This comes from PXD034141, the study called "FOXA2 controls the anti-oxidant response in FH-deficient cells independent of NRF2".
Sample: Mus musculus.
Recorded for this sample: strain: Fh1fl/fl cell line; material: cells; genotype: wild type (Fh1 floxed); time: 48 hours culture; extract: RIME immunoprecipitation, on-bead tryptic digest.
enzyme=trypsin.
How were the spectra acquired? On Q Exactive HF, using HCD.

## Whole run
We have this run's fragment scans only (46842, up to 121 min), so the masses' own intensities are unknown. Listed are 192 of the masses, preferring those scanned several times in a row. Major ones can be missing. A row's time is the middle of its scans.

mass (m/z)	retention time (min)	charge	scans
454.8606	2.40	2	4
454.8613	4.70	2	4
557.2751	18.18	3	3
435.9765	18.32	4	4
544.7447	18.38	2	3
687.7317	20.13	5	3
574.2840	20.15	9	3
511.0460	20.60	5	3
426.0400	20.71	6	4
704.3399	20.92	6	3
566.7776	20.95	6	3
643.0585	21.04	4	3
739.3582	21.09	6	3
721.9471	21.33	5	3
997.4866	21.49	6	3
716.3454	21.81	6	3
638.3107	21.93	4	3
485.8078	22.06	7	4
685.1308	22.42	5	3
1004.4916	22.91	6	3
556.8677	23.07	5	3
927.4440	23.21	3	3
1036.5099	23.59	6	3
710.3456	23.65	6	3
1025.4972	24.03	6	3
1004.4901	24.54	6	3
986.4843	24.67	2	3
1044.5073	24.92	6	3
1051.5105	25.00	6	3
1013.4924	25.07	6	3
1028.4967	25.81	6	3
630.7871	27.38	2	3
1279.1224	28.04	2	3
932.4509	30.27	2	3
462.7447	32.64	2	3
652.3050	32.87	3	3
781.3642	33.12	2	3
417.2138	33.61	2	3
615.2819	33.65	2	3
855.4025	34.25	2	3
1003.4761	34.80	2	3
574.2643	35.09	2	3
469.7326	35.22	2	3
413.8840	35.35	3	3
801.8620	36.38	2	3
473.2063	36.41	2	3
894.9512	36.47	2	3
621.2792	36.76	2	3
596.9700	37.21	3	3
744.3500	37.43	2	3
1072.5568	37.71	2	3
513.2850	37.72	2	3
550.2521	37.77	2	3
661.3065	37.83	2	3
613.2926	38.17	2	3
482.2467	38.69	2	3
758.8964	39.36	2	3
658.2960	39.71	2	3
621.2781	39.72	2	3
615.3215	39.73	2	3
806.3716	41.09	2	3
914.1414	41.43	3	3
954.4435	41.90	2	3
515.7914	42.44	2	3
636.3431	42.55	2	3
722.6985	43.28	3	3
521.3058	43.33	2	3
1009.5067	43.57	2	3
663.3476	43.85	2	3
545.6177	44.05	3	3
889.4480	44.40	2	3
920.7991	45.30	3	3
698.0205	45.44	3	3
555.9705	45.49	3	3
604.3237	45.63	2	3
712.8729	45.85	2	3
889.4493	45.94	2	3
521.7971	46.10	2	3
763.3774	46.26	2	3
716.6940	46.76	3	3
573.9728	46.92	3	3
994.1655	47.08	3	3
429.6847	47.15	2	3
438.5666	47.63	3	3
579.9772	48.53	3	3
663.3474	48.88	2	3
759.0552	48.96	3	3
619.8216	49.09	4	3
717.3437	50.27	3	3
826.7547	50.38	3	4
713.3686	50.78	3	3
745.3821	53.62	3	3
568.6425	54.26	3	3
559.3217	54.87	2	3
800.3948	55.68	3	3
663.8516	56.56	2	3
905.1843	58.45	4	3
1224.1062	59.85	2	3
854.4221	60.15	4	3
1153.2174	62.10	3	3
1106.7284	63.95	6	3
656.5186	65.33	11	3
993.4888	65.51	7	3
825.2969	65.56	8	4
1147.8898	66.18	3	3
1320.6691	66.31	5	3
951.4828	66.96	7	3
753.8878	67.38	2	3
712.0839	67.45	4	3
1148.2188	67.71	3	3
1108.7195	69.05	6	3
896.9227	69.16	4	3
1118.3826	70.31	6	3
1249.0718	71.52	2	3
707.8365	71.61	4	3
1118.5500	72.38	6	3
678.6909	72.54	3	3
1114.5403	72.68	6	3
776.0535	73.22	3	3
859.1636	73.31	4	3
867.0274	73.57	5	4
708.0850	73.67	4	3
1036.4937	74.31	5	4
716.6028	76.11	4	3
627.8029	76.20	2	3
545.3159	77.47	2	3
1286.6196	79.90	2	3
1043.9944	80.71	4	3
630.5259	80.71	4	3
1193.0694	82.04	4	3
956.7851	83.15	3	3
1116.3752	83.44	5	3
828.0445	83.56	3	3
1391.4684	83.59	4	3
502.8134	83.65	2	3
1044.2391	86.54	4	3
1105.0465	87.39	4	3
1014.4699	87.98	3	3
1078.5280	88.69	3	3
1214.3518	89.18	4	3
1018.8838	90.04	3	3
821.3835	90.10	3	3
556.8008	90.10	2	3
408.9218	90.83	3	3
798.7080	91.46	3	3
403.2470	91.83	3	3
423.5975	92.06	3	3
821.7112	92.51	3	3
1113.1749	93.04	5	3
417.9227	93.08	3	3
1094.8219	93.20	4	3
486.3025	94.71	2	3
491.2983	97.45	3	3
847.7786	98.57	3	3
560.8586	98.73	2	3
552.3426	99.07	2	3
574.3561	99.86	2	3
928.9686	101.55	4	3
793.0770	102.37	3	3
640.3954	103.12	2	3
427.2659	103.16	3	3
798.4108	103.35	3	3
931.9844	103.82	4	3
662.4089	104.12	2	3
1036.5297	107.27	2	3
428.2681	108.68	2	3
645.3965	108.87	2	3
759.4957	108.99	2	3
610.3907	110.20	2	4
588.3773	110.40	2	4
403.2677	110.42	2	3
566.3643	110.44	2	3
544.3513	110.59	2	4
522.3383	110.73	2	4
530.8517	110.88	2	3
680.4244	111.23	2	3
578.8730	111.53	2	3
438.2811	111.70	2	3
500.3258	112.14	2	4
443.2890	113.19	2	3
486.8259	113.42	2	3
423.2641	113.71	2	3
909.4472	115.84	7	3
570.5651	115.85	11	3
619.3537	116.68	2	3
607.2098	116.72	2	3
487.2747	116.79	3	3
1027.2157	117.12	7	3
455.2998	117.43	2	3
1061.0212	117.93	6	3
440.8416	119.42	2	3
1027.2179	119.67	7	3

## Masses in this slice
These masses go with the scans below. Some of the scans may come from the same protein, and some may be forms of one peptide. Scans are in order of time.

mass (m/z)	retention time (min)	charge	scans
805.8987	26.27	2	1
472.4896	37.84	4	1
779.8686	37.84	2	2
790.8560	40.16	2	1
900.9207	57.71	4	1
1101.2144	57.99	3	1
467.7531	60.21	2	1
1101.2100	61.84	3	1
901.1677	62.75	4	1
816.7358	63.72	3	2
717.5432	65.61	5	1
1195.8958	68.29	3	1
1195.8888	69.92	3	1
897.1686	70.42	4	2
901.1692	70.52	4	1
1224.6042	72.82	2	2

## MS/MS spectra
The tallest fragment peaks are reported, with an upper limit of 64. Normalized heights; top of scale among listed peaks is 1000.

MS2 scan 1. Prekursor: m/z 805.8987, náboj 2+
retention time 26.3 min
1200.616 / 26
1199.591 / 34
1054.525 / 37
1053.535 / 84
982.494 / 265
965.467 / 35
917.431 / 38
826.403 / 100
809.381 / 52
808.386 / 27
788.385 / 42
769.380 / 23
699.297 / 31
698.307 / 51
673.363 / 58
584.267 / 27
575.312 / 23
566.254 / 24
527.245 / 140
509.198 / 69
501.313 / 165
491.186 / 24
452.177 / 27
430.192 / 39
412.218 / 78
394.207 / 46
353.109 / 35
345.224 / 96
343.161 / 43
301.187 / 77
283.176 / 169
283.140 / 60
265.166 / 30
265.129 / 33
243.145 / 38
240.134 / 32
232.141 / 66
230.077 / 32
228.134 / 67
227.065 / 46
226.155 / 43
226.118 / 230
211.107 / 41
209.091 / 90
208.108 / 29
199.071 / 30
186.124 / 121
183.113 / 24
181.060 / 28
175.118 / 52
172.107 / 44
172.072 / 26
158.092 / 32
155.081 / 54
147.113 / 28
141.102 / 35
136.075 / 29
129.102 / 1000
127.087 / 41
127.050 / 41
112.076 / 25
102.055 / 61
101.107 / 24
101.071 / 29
Suggested sequence: LNDSQAPKADAQ(-17.03)QNK, probability 0.10; or LNDSQAPKADAQQ(-17.03)NK, probability 0.10; or LNDSQAPKADAQQN(-17.03)K, probability 0.10
Peak identities, taking the likeliest candidate:
m/z 147.113: y1
m/z 982.494: y9
m/z 1053.535: y10
m/z 228.134: b2
m/z 343.161: b3
m/z 430.192: b4
m/z 129.102: y1-H2O
m/z 243.145: y2-H2O
m/z 965.467: y9-NH3
m/z 211.107: b2-NH3
m/z 101.071: imm Q
m/z 101.107: imm K

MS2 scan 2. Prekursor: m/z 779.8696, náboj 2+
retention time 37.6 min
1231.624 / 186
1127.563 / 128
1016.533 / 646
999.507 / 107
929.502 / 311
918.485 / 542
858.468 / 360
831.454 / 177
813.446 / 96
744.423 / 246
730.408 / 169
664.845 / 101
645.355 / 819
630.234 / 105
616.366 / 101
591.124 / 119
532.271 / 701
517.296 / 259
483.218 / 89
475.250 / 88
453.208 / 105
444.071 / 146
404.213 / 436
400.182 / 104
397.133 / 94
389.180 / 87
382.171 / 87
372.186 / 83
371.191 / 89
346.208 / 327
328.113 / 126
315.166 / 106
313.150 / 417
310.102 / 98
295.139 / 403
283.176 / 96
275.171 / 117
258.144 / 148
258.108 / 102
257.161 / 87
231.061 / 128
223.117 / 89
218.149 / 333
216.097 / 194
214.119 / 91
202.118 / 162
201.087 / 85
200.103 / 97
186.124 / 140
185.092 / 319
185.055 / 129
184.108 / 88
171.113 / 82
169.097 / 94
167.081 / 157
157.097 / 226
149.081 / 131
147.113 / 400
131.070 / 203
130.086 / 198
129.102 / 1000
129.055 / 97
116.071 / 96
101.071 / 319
Suggested sequence: DDPSQSANVLGEAQK, probability 0.99
Peak identities:
m/z 147.113: y1
m/z 275.171: y2
m/z 346.208: y3
m/z 475.250: y4
m/z 532.271: y5
m/z 645.355: y6
m/z 744.423: y7
m/z 858.468: y8
m/z 929.502: y9
m/z 1016.533: y10
m/z 1231.624: y12
m/z 664.845: y13++
m/z 231.061: b2
m/z 328.113: b3
m/z 630.234: b6
m/z 129.102: y1-H2O
m/z 130.086: y1-NH3
m/z 257.161: y2-H2O
m/z 258.144: y2-NH3
m/z 999.507: y10-NH3
m/z 1127.563: y11-NH3
m/z 310.102: b3-H2O
m/z 397.133: b4-H2O
m/z 157.097: int. PS-CO
m/z 167.081: int. PS-H2O
m/z 171.113: int. LG
m/z 185.092: int. PS
m/z 186.124: int. NV-CO
m/z 200.103: int. AQ
m/z 201.087: int. EA
m/z 214.119: int. NV
m/z 216.097: int. SQ
m/z 258.108: int. GEA
m/z 295.139: int. PSQ-H2O
m/z 313.150: int. PSQ
m/z 371.191: int. LGEA
m/z 372.186: int. SANV
m/z 400.182: int. PSQS
m/z 101.071: imm Q

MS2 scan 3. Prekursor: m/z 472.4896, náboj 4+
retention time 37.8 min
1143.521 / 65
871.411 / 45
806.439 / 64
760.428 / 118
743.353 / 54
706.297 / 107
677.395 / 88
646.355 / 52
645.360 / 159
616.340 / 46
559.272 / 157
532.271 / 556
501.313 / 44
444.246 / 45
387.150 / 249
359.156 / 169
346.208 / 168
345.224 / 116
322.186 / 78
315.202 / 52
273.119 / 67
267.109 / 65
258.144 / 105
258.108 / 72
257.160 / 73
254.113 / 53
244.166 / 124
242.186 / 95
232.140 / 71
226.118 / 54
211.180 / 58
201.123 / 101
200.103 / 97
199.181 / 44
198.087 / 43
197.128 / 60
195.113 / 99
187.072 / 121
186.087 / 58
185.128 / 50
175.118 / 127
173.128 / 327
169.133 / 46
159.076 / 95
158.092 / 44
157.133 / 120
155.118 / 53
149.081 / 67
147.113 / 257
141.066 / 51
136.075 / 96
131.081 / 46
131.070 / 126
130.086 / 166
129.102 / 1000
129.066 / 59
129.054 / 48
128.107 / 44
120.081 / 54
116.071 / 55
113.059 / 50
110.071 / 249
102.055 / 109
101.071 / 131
Relative to scan 2, the neutral mass is about 328.20 Da heavier. Shared peaks include that scan's y1, y3, y5 and y6. Shifted by that mass: scan 2's b2 to 559.272 (b5 here).
Suggested sequence: SLKDDPSQSANVLGEAQK, probability 0.99
Peak identities:
m/z 147.113: y1
m/z 346.208: y3
m/z 532.271: y5
m/z 645.360: y6
m/z 201.123: b2
m/z 444.246: b4
m/z 559.272: b5
m/z 743.353: b7
m/z 871.411: b8
m/z 1143.521: b11
m/z 129.102: y1-H2O
m/z 130.086: y1-NH3
m/z 257.160: y2-H2O
m/z 258.144: y2-NH3
m/z 173.128: a2
m/z 258.108: int. GEA
m/z 273.119: int. SAN
m/z 359.156: int. KDD
m/z 101.071: imm Q
m/z 102.055: imm E

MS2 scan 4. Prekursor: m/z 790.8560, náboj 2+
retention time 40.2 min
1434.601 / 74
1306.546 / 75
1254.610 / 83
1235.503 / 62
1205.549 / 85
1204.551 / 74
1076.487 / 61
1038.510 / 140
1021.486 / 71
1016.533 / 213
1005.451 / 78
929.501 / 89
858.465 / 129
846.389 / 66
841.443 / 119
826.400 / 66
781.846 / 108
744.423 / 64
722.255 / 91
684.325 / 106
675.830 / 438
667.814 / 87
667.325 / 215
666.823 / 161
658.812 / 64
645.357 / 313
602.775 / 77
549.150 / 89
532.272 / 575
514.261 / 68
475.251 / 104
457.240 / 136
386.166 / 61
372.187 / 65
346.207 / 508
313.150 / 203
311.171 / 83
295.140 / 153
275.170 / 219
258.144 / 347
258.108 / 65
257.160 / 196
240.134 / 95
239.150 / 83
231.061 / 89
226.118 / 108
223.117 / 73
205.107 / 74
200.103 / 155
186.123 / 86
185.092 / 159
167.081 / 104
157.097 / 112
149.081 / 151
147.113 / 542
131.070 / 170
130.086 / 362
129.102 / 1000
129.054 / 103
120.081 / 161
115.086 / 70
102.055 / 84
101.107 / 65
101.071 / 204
Suggested sequence: not identified

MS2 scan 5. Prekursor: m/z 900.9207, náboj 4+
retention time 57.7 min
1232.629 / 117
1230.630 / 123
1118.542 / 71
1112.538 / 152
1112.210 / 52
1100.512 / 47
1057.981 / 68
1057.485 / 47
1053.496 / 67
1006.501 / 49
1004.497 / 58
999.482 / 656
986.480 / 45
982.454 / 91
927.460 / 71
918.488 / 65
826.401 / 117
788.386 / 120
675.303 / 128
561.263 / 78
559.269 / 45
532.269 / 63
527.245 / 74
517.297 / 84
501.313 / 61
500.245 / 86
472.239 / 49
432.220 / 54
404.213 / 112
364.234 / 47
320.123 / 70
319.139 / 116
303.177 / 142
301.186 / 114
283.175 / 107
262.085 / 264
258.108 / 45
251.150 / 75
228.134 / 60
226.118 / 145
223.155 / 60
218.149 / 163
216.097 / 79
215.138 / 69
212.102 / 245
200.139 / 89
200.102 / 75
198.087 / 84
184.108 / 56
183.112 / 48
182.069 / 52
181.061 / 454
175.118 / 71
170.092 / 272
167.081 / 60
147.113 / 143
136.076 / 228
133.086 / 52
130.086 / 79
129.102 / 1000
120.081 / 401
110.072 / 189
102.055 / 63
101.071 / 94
Suggested sequence: ADAQQNKFNKDQQSAFYEILNM(+15.99)PNLNEEQR picked at isotope +1, probability 0.25; or ADAQQNKFNKDQQSAFYEILN(+0.98)M(+15.99)PNLNEEQR, probability 0.15; or ADAQQN(+0.98)KFNKDQQSAFYEILNM(+15.99)PNLNEEQR, probability 0.15; or ADAQQNKFN(+0.98)KDQQSAFYEILNM(+15.99)PNLNEEQR, probability 0.10
Peak identities, taking the likeliest candidate:
m/z 175.118: y1
m/z 303.177: y2
m/z 432.220: y3
m/z 561.263: y4
m/z 675.303: y5
m/z 788.386: y6
m/z 999.482: y8
m/z 500.245: y8++
m/z 258.108: b3
m/z 1057.485: b18++
m/z 982.454: y8-NH3
m/z 101.071: imm Q
m/z 102.055: imm E
m/z 120.081: imm F
m/z 136.076: imm Y
m/z 1057.981: b18++ 13C

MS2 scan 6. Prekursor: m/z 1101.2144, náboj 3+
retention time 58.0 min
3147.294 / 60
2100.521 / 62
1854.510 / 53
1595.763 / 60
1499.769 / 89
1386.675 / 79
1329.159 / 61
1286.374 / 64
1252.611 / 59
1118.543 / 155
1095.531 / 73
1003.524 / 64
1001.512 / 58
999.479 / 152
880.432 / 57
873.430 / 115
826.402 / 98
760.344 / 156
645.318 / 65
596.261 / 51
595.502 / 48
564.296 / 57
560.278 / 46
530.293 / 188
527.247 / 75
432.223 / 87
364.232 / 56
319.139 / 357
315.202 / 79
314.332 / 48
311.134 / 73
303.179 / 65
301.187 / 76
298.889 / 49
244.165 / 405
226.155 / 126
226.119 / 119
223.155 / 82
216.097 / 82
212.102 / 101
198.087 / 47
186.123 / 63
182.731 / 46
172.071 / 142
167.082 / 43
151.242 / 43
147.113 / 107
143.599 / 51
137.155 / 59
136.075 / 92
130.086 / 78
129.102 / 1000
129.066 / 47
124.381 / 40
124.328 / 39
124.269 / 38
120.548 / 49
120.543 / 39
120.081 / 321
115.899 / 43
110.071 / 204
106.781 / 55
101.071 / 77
Suggested sequence: NGFIQSLKDDPSQSANVLGEAQKLN(+0.98)DSQAPK picked at isotope +1, probability 0.65; or NGFIQSLKDDPSQSAN(+0.98)VLGEAQKLN(+0.98)DSQAPK, probability 0.15; or NGFIQSLKDDPSQ(+0.98)SANVLGEAQKLN(+0.98)DSQAPK, probability 0.05
Peak identities, taking the likeliest candidate:
m/z 147.113: y1
m/z 244.165: y2
m/z 315.202: y3
m/z 530.293: y5
m/z 645.318: y6
m/z 760.344: y7
m/z 873.430: y8
m/z 1386.675: y13
m/z 1499.769: y14
m/z 172.071: b2
m/z 319.139: b3
m/z 432.223: b4
m/z 560.278: b5
m/z 1003.524: b9
m/z 1118.543: b10
m/z 129.102: y1-H2O
m/z 130.086: y1-NH3
m/z 226.155: y2-H2O
m/z 101.071: imm Q
m/z 120.081: imm F

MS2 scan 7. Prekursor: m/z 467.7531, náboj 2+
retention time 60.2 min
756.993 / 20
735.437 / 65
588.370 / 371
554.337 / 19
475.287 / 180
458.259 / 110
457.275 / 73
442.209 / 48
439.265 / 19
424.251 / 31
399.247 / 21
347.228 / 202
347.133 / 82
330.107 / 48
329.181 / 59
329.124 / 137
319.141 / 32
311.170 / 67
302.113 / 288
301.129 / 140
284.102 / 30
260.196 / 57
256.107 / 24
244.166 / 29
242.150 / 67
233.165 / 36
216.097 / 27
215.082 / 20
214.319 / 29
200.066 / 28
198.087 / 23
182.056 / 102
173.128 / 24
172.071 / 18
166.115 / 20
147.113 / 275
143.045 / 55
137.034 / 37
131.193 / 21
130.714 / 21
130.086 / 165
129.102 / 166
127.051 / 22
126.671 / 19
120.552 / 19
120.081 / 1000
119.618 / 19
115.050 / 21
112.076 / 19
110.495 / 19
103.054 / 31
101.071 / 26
Suggested sequence: (+27.99)-NGFIQSLK, probability 0.80
Peak identities:
m/z 147.113: y1
m/z 260.196: y2
m/z 347.228: y3
m/z 475.287: y4
m/z 588.370: y5
m/z 735.437: y6
m/z 143.045: b1
m/z 200.066: b2
m/z 347.133: b3
m/z 129.102: y1-H2O
m/z 130.086: y1-NH3
m/z 457.275: y4-H2O
m/z 458.259: y4-NH3
m/z 182.056: b2-H2O
m/z 329.124: b3-H2O
m/z 330.107: b3-NH3
m/z 442.209: b4-H2O
m/z 115.050: a1
m/z 172.071: a2
m/z 319.141: a3
m/z 198.087: int. QS-H2O
m/z 216.097: int. QS
m/z 242.150: int. IQ
m/z 311.170: int. IQS-H2O
m/z 329.181: int. IQS
m/z 101.071: imm Q
m/z 120.081: imm F

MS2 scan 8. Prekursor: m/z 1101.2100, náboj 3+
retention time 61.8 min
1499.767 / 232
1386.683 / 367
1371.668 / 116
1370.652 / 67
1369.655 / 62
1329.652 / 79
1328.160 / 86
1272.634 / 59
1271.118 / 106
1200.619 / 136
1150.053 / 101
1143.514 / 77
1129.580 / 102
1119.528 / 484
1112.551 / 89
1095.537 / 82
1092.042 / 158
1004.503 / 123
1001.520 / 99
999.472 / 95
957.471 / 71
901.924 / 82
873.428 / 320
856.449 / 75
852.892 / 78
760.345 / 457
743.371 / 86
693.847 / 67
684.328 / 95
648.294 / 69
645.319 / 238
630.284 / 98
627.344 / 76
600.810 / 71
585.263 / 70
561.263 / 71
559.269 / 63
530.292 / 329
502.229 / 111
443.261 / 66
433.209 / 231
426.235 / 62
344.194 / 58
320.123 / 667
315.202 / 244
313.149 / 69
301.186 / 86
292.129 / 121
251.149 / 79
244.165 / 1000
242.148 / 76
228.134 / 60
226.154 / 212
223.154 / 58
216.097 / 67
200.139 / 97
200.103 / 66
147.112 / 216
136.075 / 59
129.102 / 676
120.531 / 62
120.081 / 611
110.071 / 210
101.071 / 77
Suggested sequence: N(+0.98)GFIQSLKDDPSQSANVLGEAQKLN(+0.98)DSQAPK, probability 0.98
Peak identities:
m/z 147.112: y1
m/z 244.165: y2
m/z 315.202: y3
m/z 443.261: y4
m/z 530.292: y5
m/z 645.319: y6
m/z 760.345: y7
m/z 873.428: y8
m/z 1001.520: y9
m/z 1129.580: y10
m/z 1200.619: y11
m/z 600.810: y11++
m/z 1329.652: y12
m/z 1386.683: y13
m/z 693.847: y13++
m/z 1499.767: y14
m/z 1092.042: y21++
m/z 1271.118: y24++
m/z 320.123: b3
m/z 433.209: b4
m/z 561.263: b5
m/z 648.294: b6
m/z 1004.503: b9
m/z 1119.528: b10
m/z 901.924: b17++
m/z 129.102: y1-H2O
m/z 226.154: y2-H2O
m/z 426.235: y4-NH3
m/z 1112.551: y10-NH3
m/z 1369.655: y13-NH3
m/z 630.284: b6-H2O
m/z 743.371: b7-H2O
m/z 292.129: a3
m/z 1095.537: prec-NH3+++
m/z 200.103: int. AQ
m/z 216.097: int. QS
m/z 242.148: int. IQ
m/z 313.149: int. PSQ
m/z 585.263: int. PSQSAN
m/z 101.071: imm Q
m/z 120.081: imm F
m/z 1370.652: y13-NH3 13C

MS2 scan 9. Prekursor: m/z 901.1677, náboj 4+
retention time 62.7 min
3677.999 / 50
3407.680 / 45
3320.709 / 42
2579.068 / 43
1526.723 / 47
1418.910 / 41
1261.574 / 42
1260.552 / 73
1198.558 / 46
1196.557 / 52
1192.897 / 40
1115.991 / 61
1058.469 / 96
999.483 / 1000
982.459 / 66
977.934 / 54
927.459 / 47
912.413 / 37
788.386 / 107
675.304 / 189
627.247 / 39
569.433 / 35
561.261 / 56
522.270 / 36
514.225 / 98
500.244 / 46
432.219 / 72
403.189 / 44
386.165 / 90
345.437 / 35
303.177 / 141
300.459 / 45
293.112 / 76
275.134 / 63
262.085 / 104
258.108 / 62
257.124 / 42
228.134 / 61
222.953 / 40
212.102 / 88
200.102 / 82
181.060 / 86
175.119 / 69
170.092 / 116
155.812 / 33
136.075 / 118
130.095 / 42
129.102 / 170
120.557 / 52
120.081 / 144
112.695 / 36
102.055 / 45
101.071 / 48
Suggested sequence: ADAQQNKFN(+0.98)KDQQ(+0.98)SAFYEILNM(+15.99)PNLNEEQR, probability 0.20; or ADAQQN(+0.98)KFNKDQQ(+0.98)SAFYEILNM(+15.99)PNLNEEQR, probability 0.20; or ADAQQNKFN(+0.98)KDQ(+0.98)QSAFYEILNM(+15.99)PNLNEEQR, probability 0.20; or ADAQQN(+0.98)KFNKDQ(+0.98)QSAFYEILNM(+15.99)PNLNEEQR, probability 0.15
Peak identities, taking the likeliest candidate:
m/z 175.119: y1
m/z 303.177: y2
m/z 432.219: y3
m/z 561.261: y4
m/z 675.304: y5
m/z 788.386: y6
m/z 999.483: y8
m/z 500.244: y8++
m/z 1260.552: y10
m/z 258.108: b3
m/z 386.165: b4
m/z 514.225: b5
m/z 1261.574: b11
m/z 912.413: b16++
m/z 1058.469: b18++
m/z 982.459: y8-NH3
m/z 1196.557: y10-CH4SO
m/z 200.102: int. AQ
m/z 212.102: int. PN
m/z 228.134: int. LN
m/z 257.124: int. QQ
m/z 262.085: int. NM(+15.99)
m/z 293.112: int. YE
m/z 101.071: imm Q
m/z 102.055: imm E
m/z 120.081: imm F
m/z 136.075: imm Y

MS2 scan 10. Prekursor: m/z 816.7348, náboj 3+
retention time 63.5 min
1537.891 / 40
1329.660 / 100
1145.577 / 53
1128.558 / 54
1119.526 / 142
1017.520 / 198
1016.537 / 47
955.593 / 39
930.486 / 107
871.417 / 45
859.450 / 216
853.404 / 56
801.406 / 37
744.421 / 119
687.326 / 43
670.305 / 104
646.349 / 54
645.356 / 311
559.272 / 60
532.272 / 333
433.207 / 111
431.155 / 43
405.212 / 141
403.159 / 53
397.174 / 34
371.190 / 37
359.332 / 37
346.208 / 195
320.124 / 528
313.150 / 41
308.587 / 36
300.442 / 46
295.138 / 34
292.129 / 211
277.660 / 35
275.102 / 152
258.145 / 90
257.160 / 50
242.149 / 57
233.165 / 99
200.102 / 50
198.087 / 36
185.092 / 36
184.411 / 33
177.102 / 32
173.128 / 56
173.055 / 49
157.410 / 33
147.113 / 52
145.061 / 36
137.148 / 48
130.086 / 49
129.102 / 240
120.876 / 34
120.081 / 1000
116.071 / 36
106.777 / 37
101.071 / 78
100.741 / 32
Against scan 8, the neutral mass is about 853.43 Da lighter. The peaks in common include that scan's b3, b4, b10 and y1.
Suggested sequence: N(+0.98)GFIQSLKDDPSQSAN(+0.98)VLGEAQK, probability 0.98
Peak identities:
m/z 147.113: y1
m/z 346.208: y3
m/z 532.272: y5
m/z 645.356: y6
m/z 744.421: y7
m/z 859.450: y8
m/z 930.486: y9
m/z 1017.520: y10
m/z 1145.577: y11
m/z 1329.660: y13
m/z 173.055: b2
m/z 320.124: b3
m/z 433.207: b4
m/z 1119.526: b10
m/z 129.102: y1-H2O
m/z 130.086: y1-NH3
m/z 257.160: y2-H2O
m/z 258.145: y2-NH3
m/z 1128.558: y11-NH3
m/z 145.061: a2
m/z 292.129: a3
m/z 405.212: a4
m/z 185.092: int. PS
m/z 200.102: int. AQ
m/z 242.149: int. IQ
m/z 295.138: int. PSQ-H2O
m/z 313.150: int. PSQ
m/z 371.190: int. LGEA
m/z 101.071: imm Q
m/z 120.081: imm F

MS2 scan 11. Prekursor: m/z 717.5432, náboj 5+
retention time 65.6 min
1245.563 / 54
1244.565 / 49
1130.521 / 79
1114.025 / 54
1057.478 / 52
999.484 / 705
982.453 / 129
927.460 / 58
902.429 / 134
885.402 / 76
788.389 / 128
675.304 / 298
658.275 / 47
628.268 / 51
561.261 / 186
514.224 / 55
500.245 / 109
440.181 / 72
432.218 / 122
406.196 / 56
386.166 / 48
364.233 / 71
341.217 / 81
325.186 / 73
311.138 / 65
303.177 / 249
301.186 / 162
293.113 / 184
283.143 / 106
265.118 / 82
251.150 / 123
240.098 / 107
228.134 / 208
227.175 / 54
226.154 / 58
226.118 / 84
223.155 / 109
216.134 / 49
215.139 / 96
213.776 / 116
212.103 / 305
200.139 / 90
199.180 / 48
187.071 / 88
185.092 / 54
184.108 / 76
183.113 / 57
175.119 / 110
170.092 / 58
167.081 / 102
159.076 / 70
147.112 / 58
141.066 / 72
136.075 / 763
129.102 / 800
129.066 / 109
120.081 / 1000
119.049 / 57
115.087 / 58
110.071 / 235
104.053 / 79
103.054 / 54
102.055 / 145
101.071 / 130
Suggested sequence: ADAQQNKFNKDQQSAFYEILNMPNLNEEQR, probability 0.99
Peak identities:
m/z 175.119: y1
m/z 303.177: y2
m/z 432.218: y3
m/z 561.261: y4
m/z 675.304: y5
m/z 788.389: y6
m/z 902.429: y7
m/z 999.484: y8
m/z 500.245: y8++
m/z 1130.521: y9
m/z 1244.565: y10
m/z 187.071: b2
m/z 386.166: b4
m/z 514.224: b5
m/z 628.268: b6
m/z 1057.478: b18++
m/z 1114.025: b19++
m/z 658.275: y5-NH3
m/z 885.402: y7-NH3
m/z 982.453: y8-NH3
m/z 240.098: b3-H2O
m/z 159.076: a2
m/z 184.108: int. PN-CO
m/z 199.180: int. IL-CO
m/z 200.139: int. LN-CO
m/z 212.103: int. PN
m/z 227.175: int. IL
m/z 228.134: int. LN
m/z 265.118: int. YE-CO
m/z 283.143: int. FY-CO
m/z 293.113: int. YE
m/z 311.138: int. FY
m/z 325.186: int. PNL
m/z 341.217: int. ILN
m/z 406.196: int. YEI
m/z 440.181: int. FYE
m/z 101.071: imm Q
m/z 102.055: imm E
m/z 104.053: imm M
m/z 120.081: imm F
m/z 136.075: imm Y
m/z 1245.563: y10 13C

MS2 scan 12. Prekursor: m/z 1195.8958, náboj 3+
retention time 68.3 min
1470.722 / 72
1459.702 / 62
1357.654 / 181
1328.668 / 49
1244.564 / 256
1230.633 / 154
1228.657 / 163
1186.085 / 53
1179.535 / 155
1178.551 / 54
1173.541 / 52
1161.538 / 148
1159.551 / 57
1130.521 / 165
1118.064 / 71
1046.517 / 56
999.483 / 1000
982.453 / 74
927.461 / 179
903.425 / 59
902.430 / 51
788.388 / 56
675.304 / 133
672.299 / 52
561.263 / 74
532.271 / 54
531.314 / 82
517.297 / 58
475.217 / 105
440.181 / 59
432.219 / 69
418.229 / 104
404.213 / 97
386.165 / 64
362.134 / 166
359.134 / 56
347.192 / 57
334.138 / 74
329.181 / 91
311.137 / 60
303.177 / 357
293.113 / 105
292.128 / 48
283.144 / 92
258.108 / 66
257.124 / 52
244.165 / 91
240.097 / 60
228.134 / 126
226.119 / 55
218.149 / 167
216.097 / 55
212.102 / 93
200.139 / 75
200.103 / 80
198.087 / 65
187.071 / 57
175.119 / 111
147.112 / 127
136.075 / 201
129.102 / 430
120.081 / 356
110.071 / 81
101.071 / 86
Suggested sequence: ADAQQNKFNKDQ(+0.98)QSAFYEILNMPNLNEEQR picked at isotope +1, probability 0.65; or ADAQQ(+0.98)NKFNKDQQSAFYEILNMPNLNEEQR picked at isotope +1, probability 0.10
Peak identities, taking the likeliest candidate:
m/z 175.119: y1
m/z 303.177: y2
m/z 432.219: y3
m/z 561.263: y4
m/z 675.304: y5
m/z 788.388: y6
m/z 902.430: y7
m/z 999.483: y8
m/z 1130.521: y9
m/z 1244.564: y10
m/z 1357.654: y11
m/z 1470.722: y12
m/z 187.071: b2
m/z 258.108: b3
m/z 386.165: b4
m/z 903.425: b8
m/z 982.453: y8-NH3
m/z 240.097: b3-H2O
m/z 198.087: int. QS-H2O
m/z 200.103: int. AQ
m/z 200.139: int. LN-CO
m/z 212.102: int. PN
m/z 216.097: int. QS
m/z 228.134: int. LN
m/z 257.124: int. QQ
m/z 283.144: int. FY-CO
m/z 293.113: int. YE
m/z 311.137: int. FY
m/z 440.181: int. FYE
m/z 101.071: imm Q
m/z 120.081: imm F
m/z 136.075: imm Y

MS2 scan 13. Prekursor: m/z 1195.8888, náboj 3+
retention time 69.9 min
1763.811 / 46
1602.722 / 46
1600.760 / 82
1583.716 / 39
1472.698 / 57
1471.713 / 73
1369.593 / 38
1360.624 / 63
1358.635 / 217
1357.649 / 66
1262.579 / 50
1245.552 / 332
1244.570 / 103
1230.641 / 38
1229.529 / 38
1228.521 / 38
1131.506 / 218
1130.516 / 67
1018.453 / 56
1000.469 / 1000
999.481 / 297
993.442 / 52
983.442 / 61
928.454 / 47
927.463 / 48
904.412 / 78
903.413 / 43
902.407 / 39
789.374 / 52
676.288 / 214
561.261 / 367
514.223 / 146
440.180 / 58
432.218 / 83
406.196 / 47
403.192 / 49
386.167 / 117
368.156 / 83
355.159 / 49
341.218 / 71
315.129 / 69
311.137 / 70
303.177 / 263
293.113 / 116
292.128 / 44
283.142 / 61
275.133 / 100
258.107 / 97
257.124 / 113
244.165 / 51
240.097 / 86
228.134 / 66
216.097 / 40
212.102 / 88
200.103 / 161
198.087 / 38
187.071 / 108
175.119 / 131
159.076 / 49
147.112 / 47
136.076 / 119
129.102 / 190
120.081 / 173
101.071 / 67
Relative to scan 11, the neutral mass is about 1.96 Da heavier. Shared peaks include that scan's b2, b4, b5, y1, y2, y3 and y4.
Suggested sequence: ADAQQN(+0.98)KFNKDQQSAFYEILNMPNLN(+0.98)EEQR, probability 0.75; or ADAQQNKFN(+0.98)KDQQSAFYEILNMPNLN(+0.98)EEQR, probability 0.10
Peak identities, taking the likeliest candidate:
m/z 175.119: y1
m/z 303.177: y2
m/z 432.218: y3
m/z 561.261: y4
m/z 676.288: y5
m/z 789.374: y6
m/z 903.413: y7
m/z 1000.469: y8
m/z 1131.506: y9
m/z 1245.552: y10
m/z 1358.635: y11
m/z 1471.713: y12
m/z 1600.760: y13
m/z 1763.811: y14
m/z 187.071: b2
m/z 258.107: b3
m/z 386.167: b4
m/z 514.223: b5
m/z 904.412: b8
m/z 1018.453: b9
m/z 993.442: b17++
m/z 983.442: y8-NH3
m/z 1228.521: y10-NH3
m/z 1583.716: y13-NH3
m/z 240.097: b3-H2O
m/z 368.156: b4-H2O
m/z 159.076: a2
m/z 198.087: int. QS-H2O
m/z 200.103: int. AQ
m/z 212.102: int. PN
m/z 216.097: int. QS
m/z 228.134: int. LN
m/z 257.124: int. QQ
m/z 283.142: int. FY-CO
m/z 293.113: int. YE
m/z 311.137: int. FY
m/z 315.129: int. DAQ
m/z 341.218: int. ILN
m/z 406.196: int. YEI
m/z 440.180: int. FYE
m/z 101.071: imm Q
m/z 120.081: imm F
m/z 136.076: imm Y
m/z 1229.529: y10-NH3 13C

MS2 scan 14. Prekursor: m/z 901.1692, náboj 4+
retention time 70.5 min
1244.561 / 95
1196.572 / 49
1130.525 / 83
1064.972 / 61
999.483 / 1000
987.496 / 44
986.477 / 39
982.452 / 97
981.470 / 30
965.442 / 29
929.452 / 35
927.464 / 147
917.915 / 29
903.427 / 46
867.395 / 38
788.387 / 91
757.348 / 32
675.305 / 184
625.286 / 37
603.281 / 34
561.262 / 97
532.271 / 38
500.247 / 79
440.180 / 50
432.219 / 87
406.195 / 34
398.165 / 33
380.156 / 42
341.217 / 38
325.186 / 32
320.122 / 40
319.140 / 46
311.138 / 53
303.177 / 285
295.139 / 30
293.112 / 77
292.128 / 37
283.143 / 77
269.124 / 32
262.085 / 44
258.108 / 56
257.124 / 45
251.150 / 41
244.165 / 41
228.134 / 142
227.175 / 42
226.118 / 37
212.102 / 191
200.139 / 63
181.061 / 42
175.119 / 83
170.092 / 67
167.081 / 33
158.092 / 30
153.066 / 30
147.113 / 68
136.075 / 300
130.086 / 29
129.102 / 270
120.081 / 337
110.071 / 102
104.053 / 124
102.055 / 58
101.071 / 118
Suggested sequence: ADAQQNKFNKDQQSAFYEILN(+0.98)M(+15.99)PNLNEEQR picked at isotope +1, probability 0.15; or ADAQQ(+0.98)NKFNKDQQSAFYEILNM(+15.99)PNLNEEQR picked at isotope +1, probability 0.15; or ADAQQN(+0.98)KFN(+0.98)KDQQSAFYEILNM(+15.99)PNLNEEQR, probability 0.10; or ADAQQ(+0.98)NKFN(+0.98)KDQQSAFYEILNM(+15.99)PNLNEEQR, probability 0.05
Peak identities, taking the likeliest candidate:
m/z 175.119: y1
m/z 303.177: y2
m/z 432.219: y3
m/z 561.262: y4
m/z 675.305: y5
m/z 788.387: y6
m/z 999.483: y8
m/z 500.247: y8++
m/z 258.108: b3
m/z 903.427: b8
m/z 158.092: y1-NH3
m/z 981.470: y8-H2O
m/z 982.452: y8-NH3
m/z 200.139: int. NL-CO
m/z 212.102: int. PN
m/z 227.175: int. IL
m/z 228.134: int. NL
m/z 257.124: int. QQ
m/z 283.143: int. FY-CO
m/z 293.112: int. YE
m/z 311.138: int. FY
m/z 325.186: int. PNL
m/z 406.195: int. YEI
m/z 440.180: int. FYE
m/z 101.071: imm Q
m/z 102.055: imm E
m/z 104.053: imm M
m/z 120.081: imm F
m/z 136.075: imm Y

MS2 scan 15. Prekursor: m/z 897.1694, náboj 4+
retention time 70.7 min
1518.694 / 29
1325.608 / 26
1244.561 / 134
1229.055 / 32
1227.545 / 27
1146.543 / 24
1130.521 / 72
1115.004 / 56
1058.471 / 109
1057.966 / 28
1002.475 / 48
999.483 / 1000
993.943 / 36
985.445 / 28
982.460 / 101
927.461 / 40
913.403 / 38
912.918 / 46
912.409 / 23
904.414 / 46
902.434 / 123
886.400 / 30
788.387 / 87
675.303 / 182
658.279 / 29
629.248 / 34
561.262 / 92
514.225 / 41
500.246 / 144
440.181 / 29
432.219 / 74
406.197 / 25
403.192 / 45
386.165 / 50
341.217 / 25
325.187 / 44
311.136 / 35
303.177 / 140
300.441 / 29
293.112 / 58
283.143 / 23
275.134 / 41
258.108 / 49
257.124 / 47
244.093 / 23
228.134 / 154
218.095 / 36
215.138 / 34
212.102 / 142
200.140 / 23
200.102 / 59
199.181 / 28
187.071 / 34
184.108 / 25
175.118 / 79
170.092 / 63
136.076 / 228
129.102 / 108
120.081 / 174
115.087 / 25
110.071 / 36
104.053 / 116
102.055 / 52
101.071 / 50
Suggested sequence: ADAQQN(+0.98)KFNKDQQ(+0.98)SAFYEILNMPNLNEEQR, probability 0.40; or ADAQQN(+0.98)KFNKDQ(+0.98)QSAFYEILNMPNLNEEQR, probability 0.35; or ADAQQN(+0.98)KFN(+0.98)KDQQSAFYEILNMPNLNEEQR, probability 0.20
Peak identities, taking the likeliest candidate:
m/z 175.118: y1
m/z 303.177: y2
m/z 432.219: y3
m/z 561.262: y4
m/z 675.303: y5
m/z 788.387: y6
m/z 902.434: y7
m/z 999.483: y8
m/z 500.246: y8++
m/z 1130.521: y9
m/z 1244.561: y10
m/z 187.071: b2
m/z 258.108: b3
m/z 386.165: b4
m/z 514.225: b5
m/z 629.248: b6
m/z 904.414: b8
m/z 1146.543: b10
m/z 1518.694: b13
m/z 912.409: b16++
m/z 993.943: b17++
m/z 1058.471: b18++
m/z 1115.004: b19++
m/z 658.279: y5-NH3
m/z 982.460: y8-NH3
m/z 1227.545: y10-NH3
m/z 886.400: b8-H2O
m/z 184.108: int. PN-CO
m/z 200.102: int. AQ
m/z 200.140: int. LN-CO
m/z 212.102: int. PN
m/z 228.134: int. LN
m/z 244.093: int. QN(+0.98)
m/z 257.124: int. QQ
m/z 283.143: int. FY-CO
m/z 293.112: int. YE
m/z 311.136: int. FY
m/z 325.187: int. PNL
m/z 341.217: int. ILN
m/z 406.197: int. YEI
m/z 440.181: int. FYE
m/z 101.071: imm Q
m/z 102.055: imm E
m/z 104.053: imm M
m/z 120.081: imm F
m/z 136.076: imm Y
m/z 912.918: b16++ 13C

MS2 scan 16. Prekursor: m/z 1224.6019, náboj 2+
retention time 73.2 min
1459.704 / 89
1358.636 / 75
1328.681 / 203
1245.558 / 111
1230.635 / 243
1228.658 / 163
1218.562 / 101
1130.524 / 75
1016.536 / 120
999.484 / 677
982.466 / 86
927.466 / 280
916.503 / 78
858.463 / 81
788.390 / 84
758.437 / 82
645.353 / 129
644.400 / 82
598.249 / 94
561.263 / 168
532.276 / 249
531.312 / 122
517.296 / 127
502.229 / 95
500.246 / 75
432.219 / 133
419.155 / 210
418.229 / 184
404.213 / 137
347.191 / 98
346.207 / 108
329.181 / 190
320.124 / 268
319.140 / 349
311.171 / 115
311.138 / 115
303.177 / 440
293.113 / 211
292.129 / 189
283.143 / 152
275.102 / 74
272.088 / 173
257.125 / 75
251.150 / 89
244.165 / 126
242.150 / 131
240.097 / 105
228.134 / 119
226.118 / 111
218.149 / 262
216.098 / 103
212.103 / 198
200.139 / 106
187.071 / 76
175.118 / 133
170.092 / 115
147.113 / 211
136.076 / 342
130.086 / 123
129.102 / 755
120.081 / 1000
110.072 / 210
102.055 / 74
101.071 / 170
Suggested sequence: NGFIQ(+0.98)SLKDDPSQSANVLGEAQK picked at isotope +1, probability 0.90
Peak identities:
m/z 147.113: y1
m/z 346.207: y3
m/z 532.276: y5
m/z 645.353: y6
m/z 858.463: y8
m/z 1016.536: y10
m/z 1328.681: y13
m/z 319.140: b3
m/z 432.219: b4
m/z 561.263: b5
m/z 129.102: y1-H2O
m/z 130.086: y1-NH3
m/z 329.181: y3-NH3
m/z 999.484: y19-H2O++
m/z 101.071: imm Q
m/z 102.055: imm E
m/z 120.081: imm F

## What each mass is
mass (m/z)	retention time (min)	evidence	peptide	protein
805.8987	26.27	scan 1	LNDSQAPKADAQ(-17.03)QNK (only a guess)	spa of Staphylococcus aureus, a contaminant, if the peptide is right
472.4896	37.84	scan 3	SLKDDPSQSANVLGEAQK	spa of Staphylococcus aureus, a contaminant
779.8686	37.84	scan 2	DDPSQSANVLGEAQK	spa of Staphylococcus aureus, a contaminant
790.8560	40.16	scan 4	unassigned	-
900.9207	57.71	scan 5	ADAQQNKFNKDQQSAFYEILNM(+15.99)PNLNEEQR picked at isotope +1 (only a guess)	spa of Staphylococcus aureus, a contaminant, if the peptide is right
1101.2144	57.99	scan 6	NGFIQSLKDDPSQSANVLGEAQKLN(+0.98)DSQAPK picked at isotope +1 (modification uncertain)	spa of Staphylococcus aureus, a contaminant
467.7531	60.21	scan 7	(+27.99)-NGFIQSLK (uncertain)	spa of Staphylococcus aureus, a contaminant, if the peptide is right
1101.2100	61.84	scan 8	N(+0.98)GFIQSLKDDPSQSANVLGEAQKLN(+0.98)DSQAPK	spa of Staphylococcus aureus, a contaminant
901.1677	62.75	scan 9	ADAQQNKFN(+0.98)KDQQ(+0.98)SAFYEILNM(+15.99)PNLNEEQR (only a guess)	spa of Staphylococcus aureus, a contaminant, if the peptide is right
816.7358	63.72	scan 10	N(+0.98)GFIQSLKDDPSQSAN(+0.98)VLGEAQK	spa of Staphylococcus aureus, a contaminant
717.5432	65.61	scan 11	ADAQQNKFNKDQQSAFYEILNMPNLNEEQR	spa of Staphylococcus aureus, a contaminant
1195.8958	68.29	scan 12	ADAQQNKFNKDQ(+0.98)QSAFYEILNMPNLNEEQR picked at isotope +1 (uncertain)	spa of Staphylococcus aureus, a contaminant, if the peptide is right
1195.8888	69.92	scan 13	ADAQQN(+0.98)KFNKDQQSAFYEILNMPNLN(+0.98)EEQR (site uncertain)	spa of Staphylococcus aureus, a contaminant
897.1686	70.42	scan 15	ADAQQN(+0.98)KFNKDQQ(+0.98)SAFYEILNMPNLNEEQR (site uncertain)	spa of Staphylococcus aureus, a contaminant
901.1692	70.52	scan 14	ADAQQNKFNKDQQSAFYEILN(+0.98)M(+15.99)PNLNEEQR picked at isotope +1 (only a guess)	spa of Staphylococcus aureus, a contaminant, if the peptide is right
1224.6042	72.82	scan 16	NGFIQ(+0.98)SLKDDPSQSANVLGEAQK picked at isotope +1	spa of Staphylococcus aureus, a contaminant

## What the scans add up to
- Scans 2, 3, 6, 8, 10, 11, 13, 15 and 16: 5 peptides of Immunoglobulin G-binding protein A (spa, P38507, Staphylococcus aureus), a common contaminant. These scans cover residues 62-122 of its 508 residues. Scans 1, 5, 7, 9, 12 and 14 may belong here too.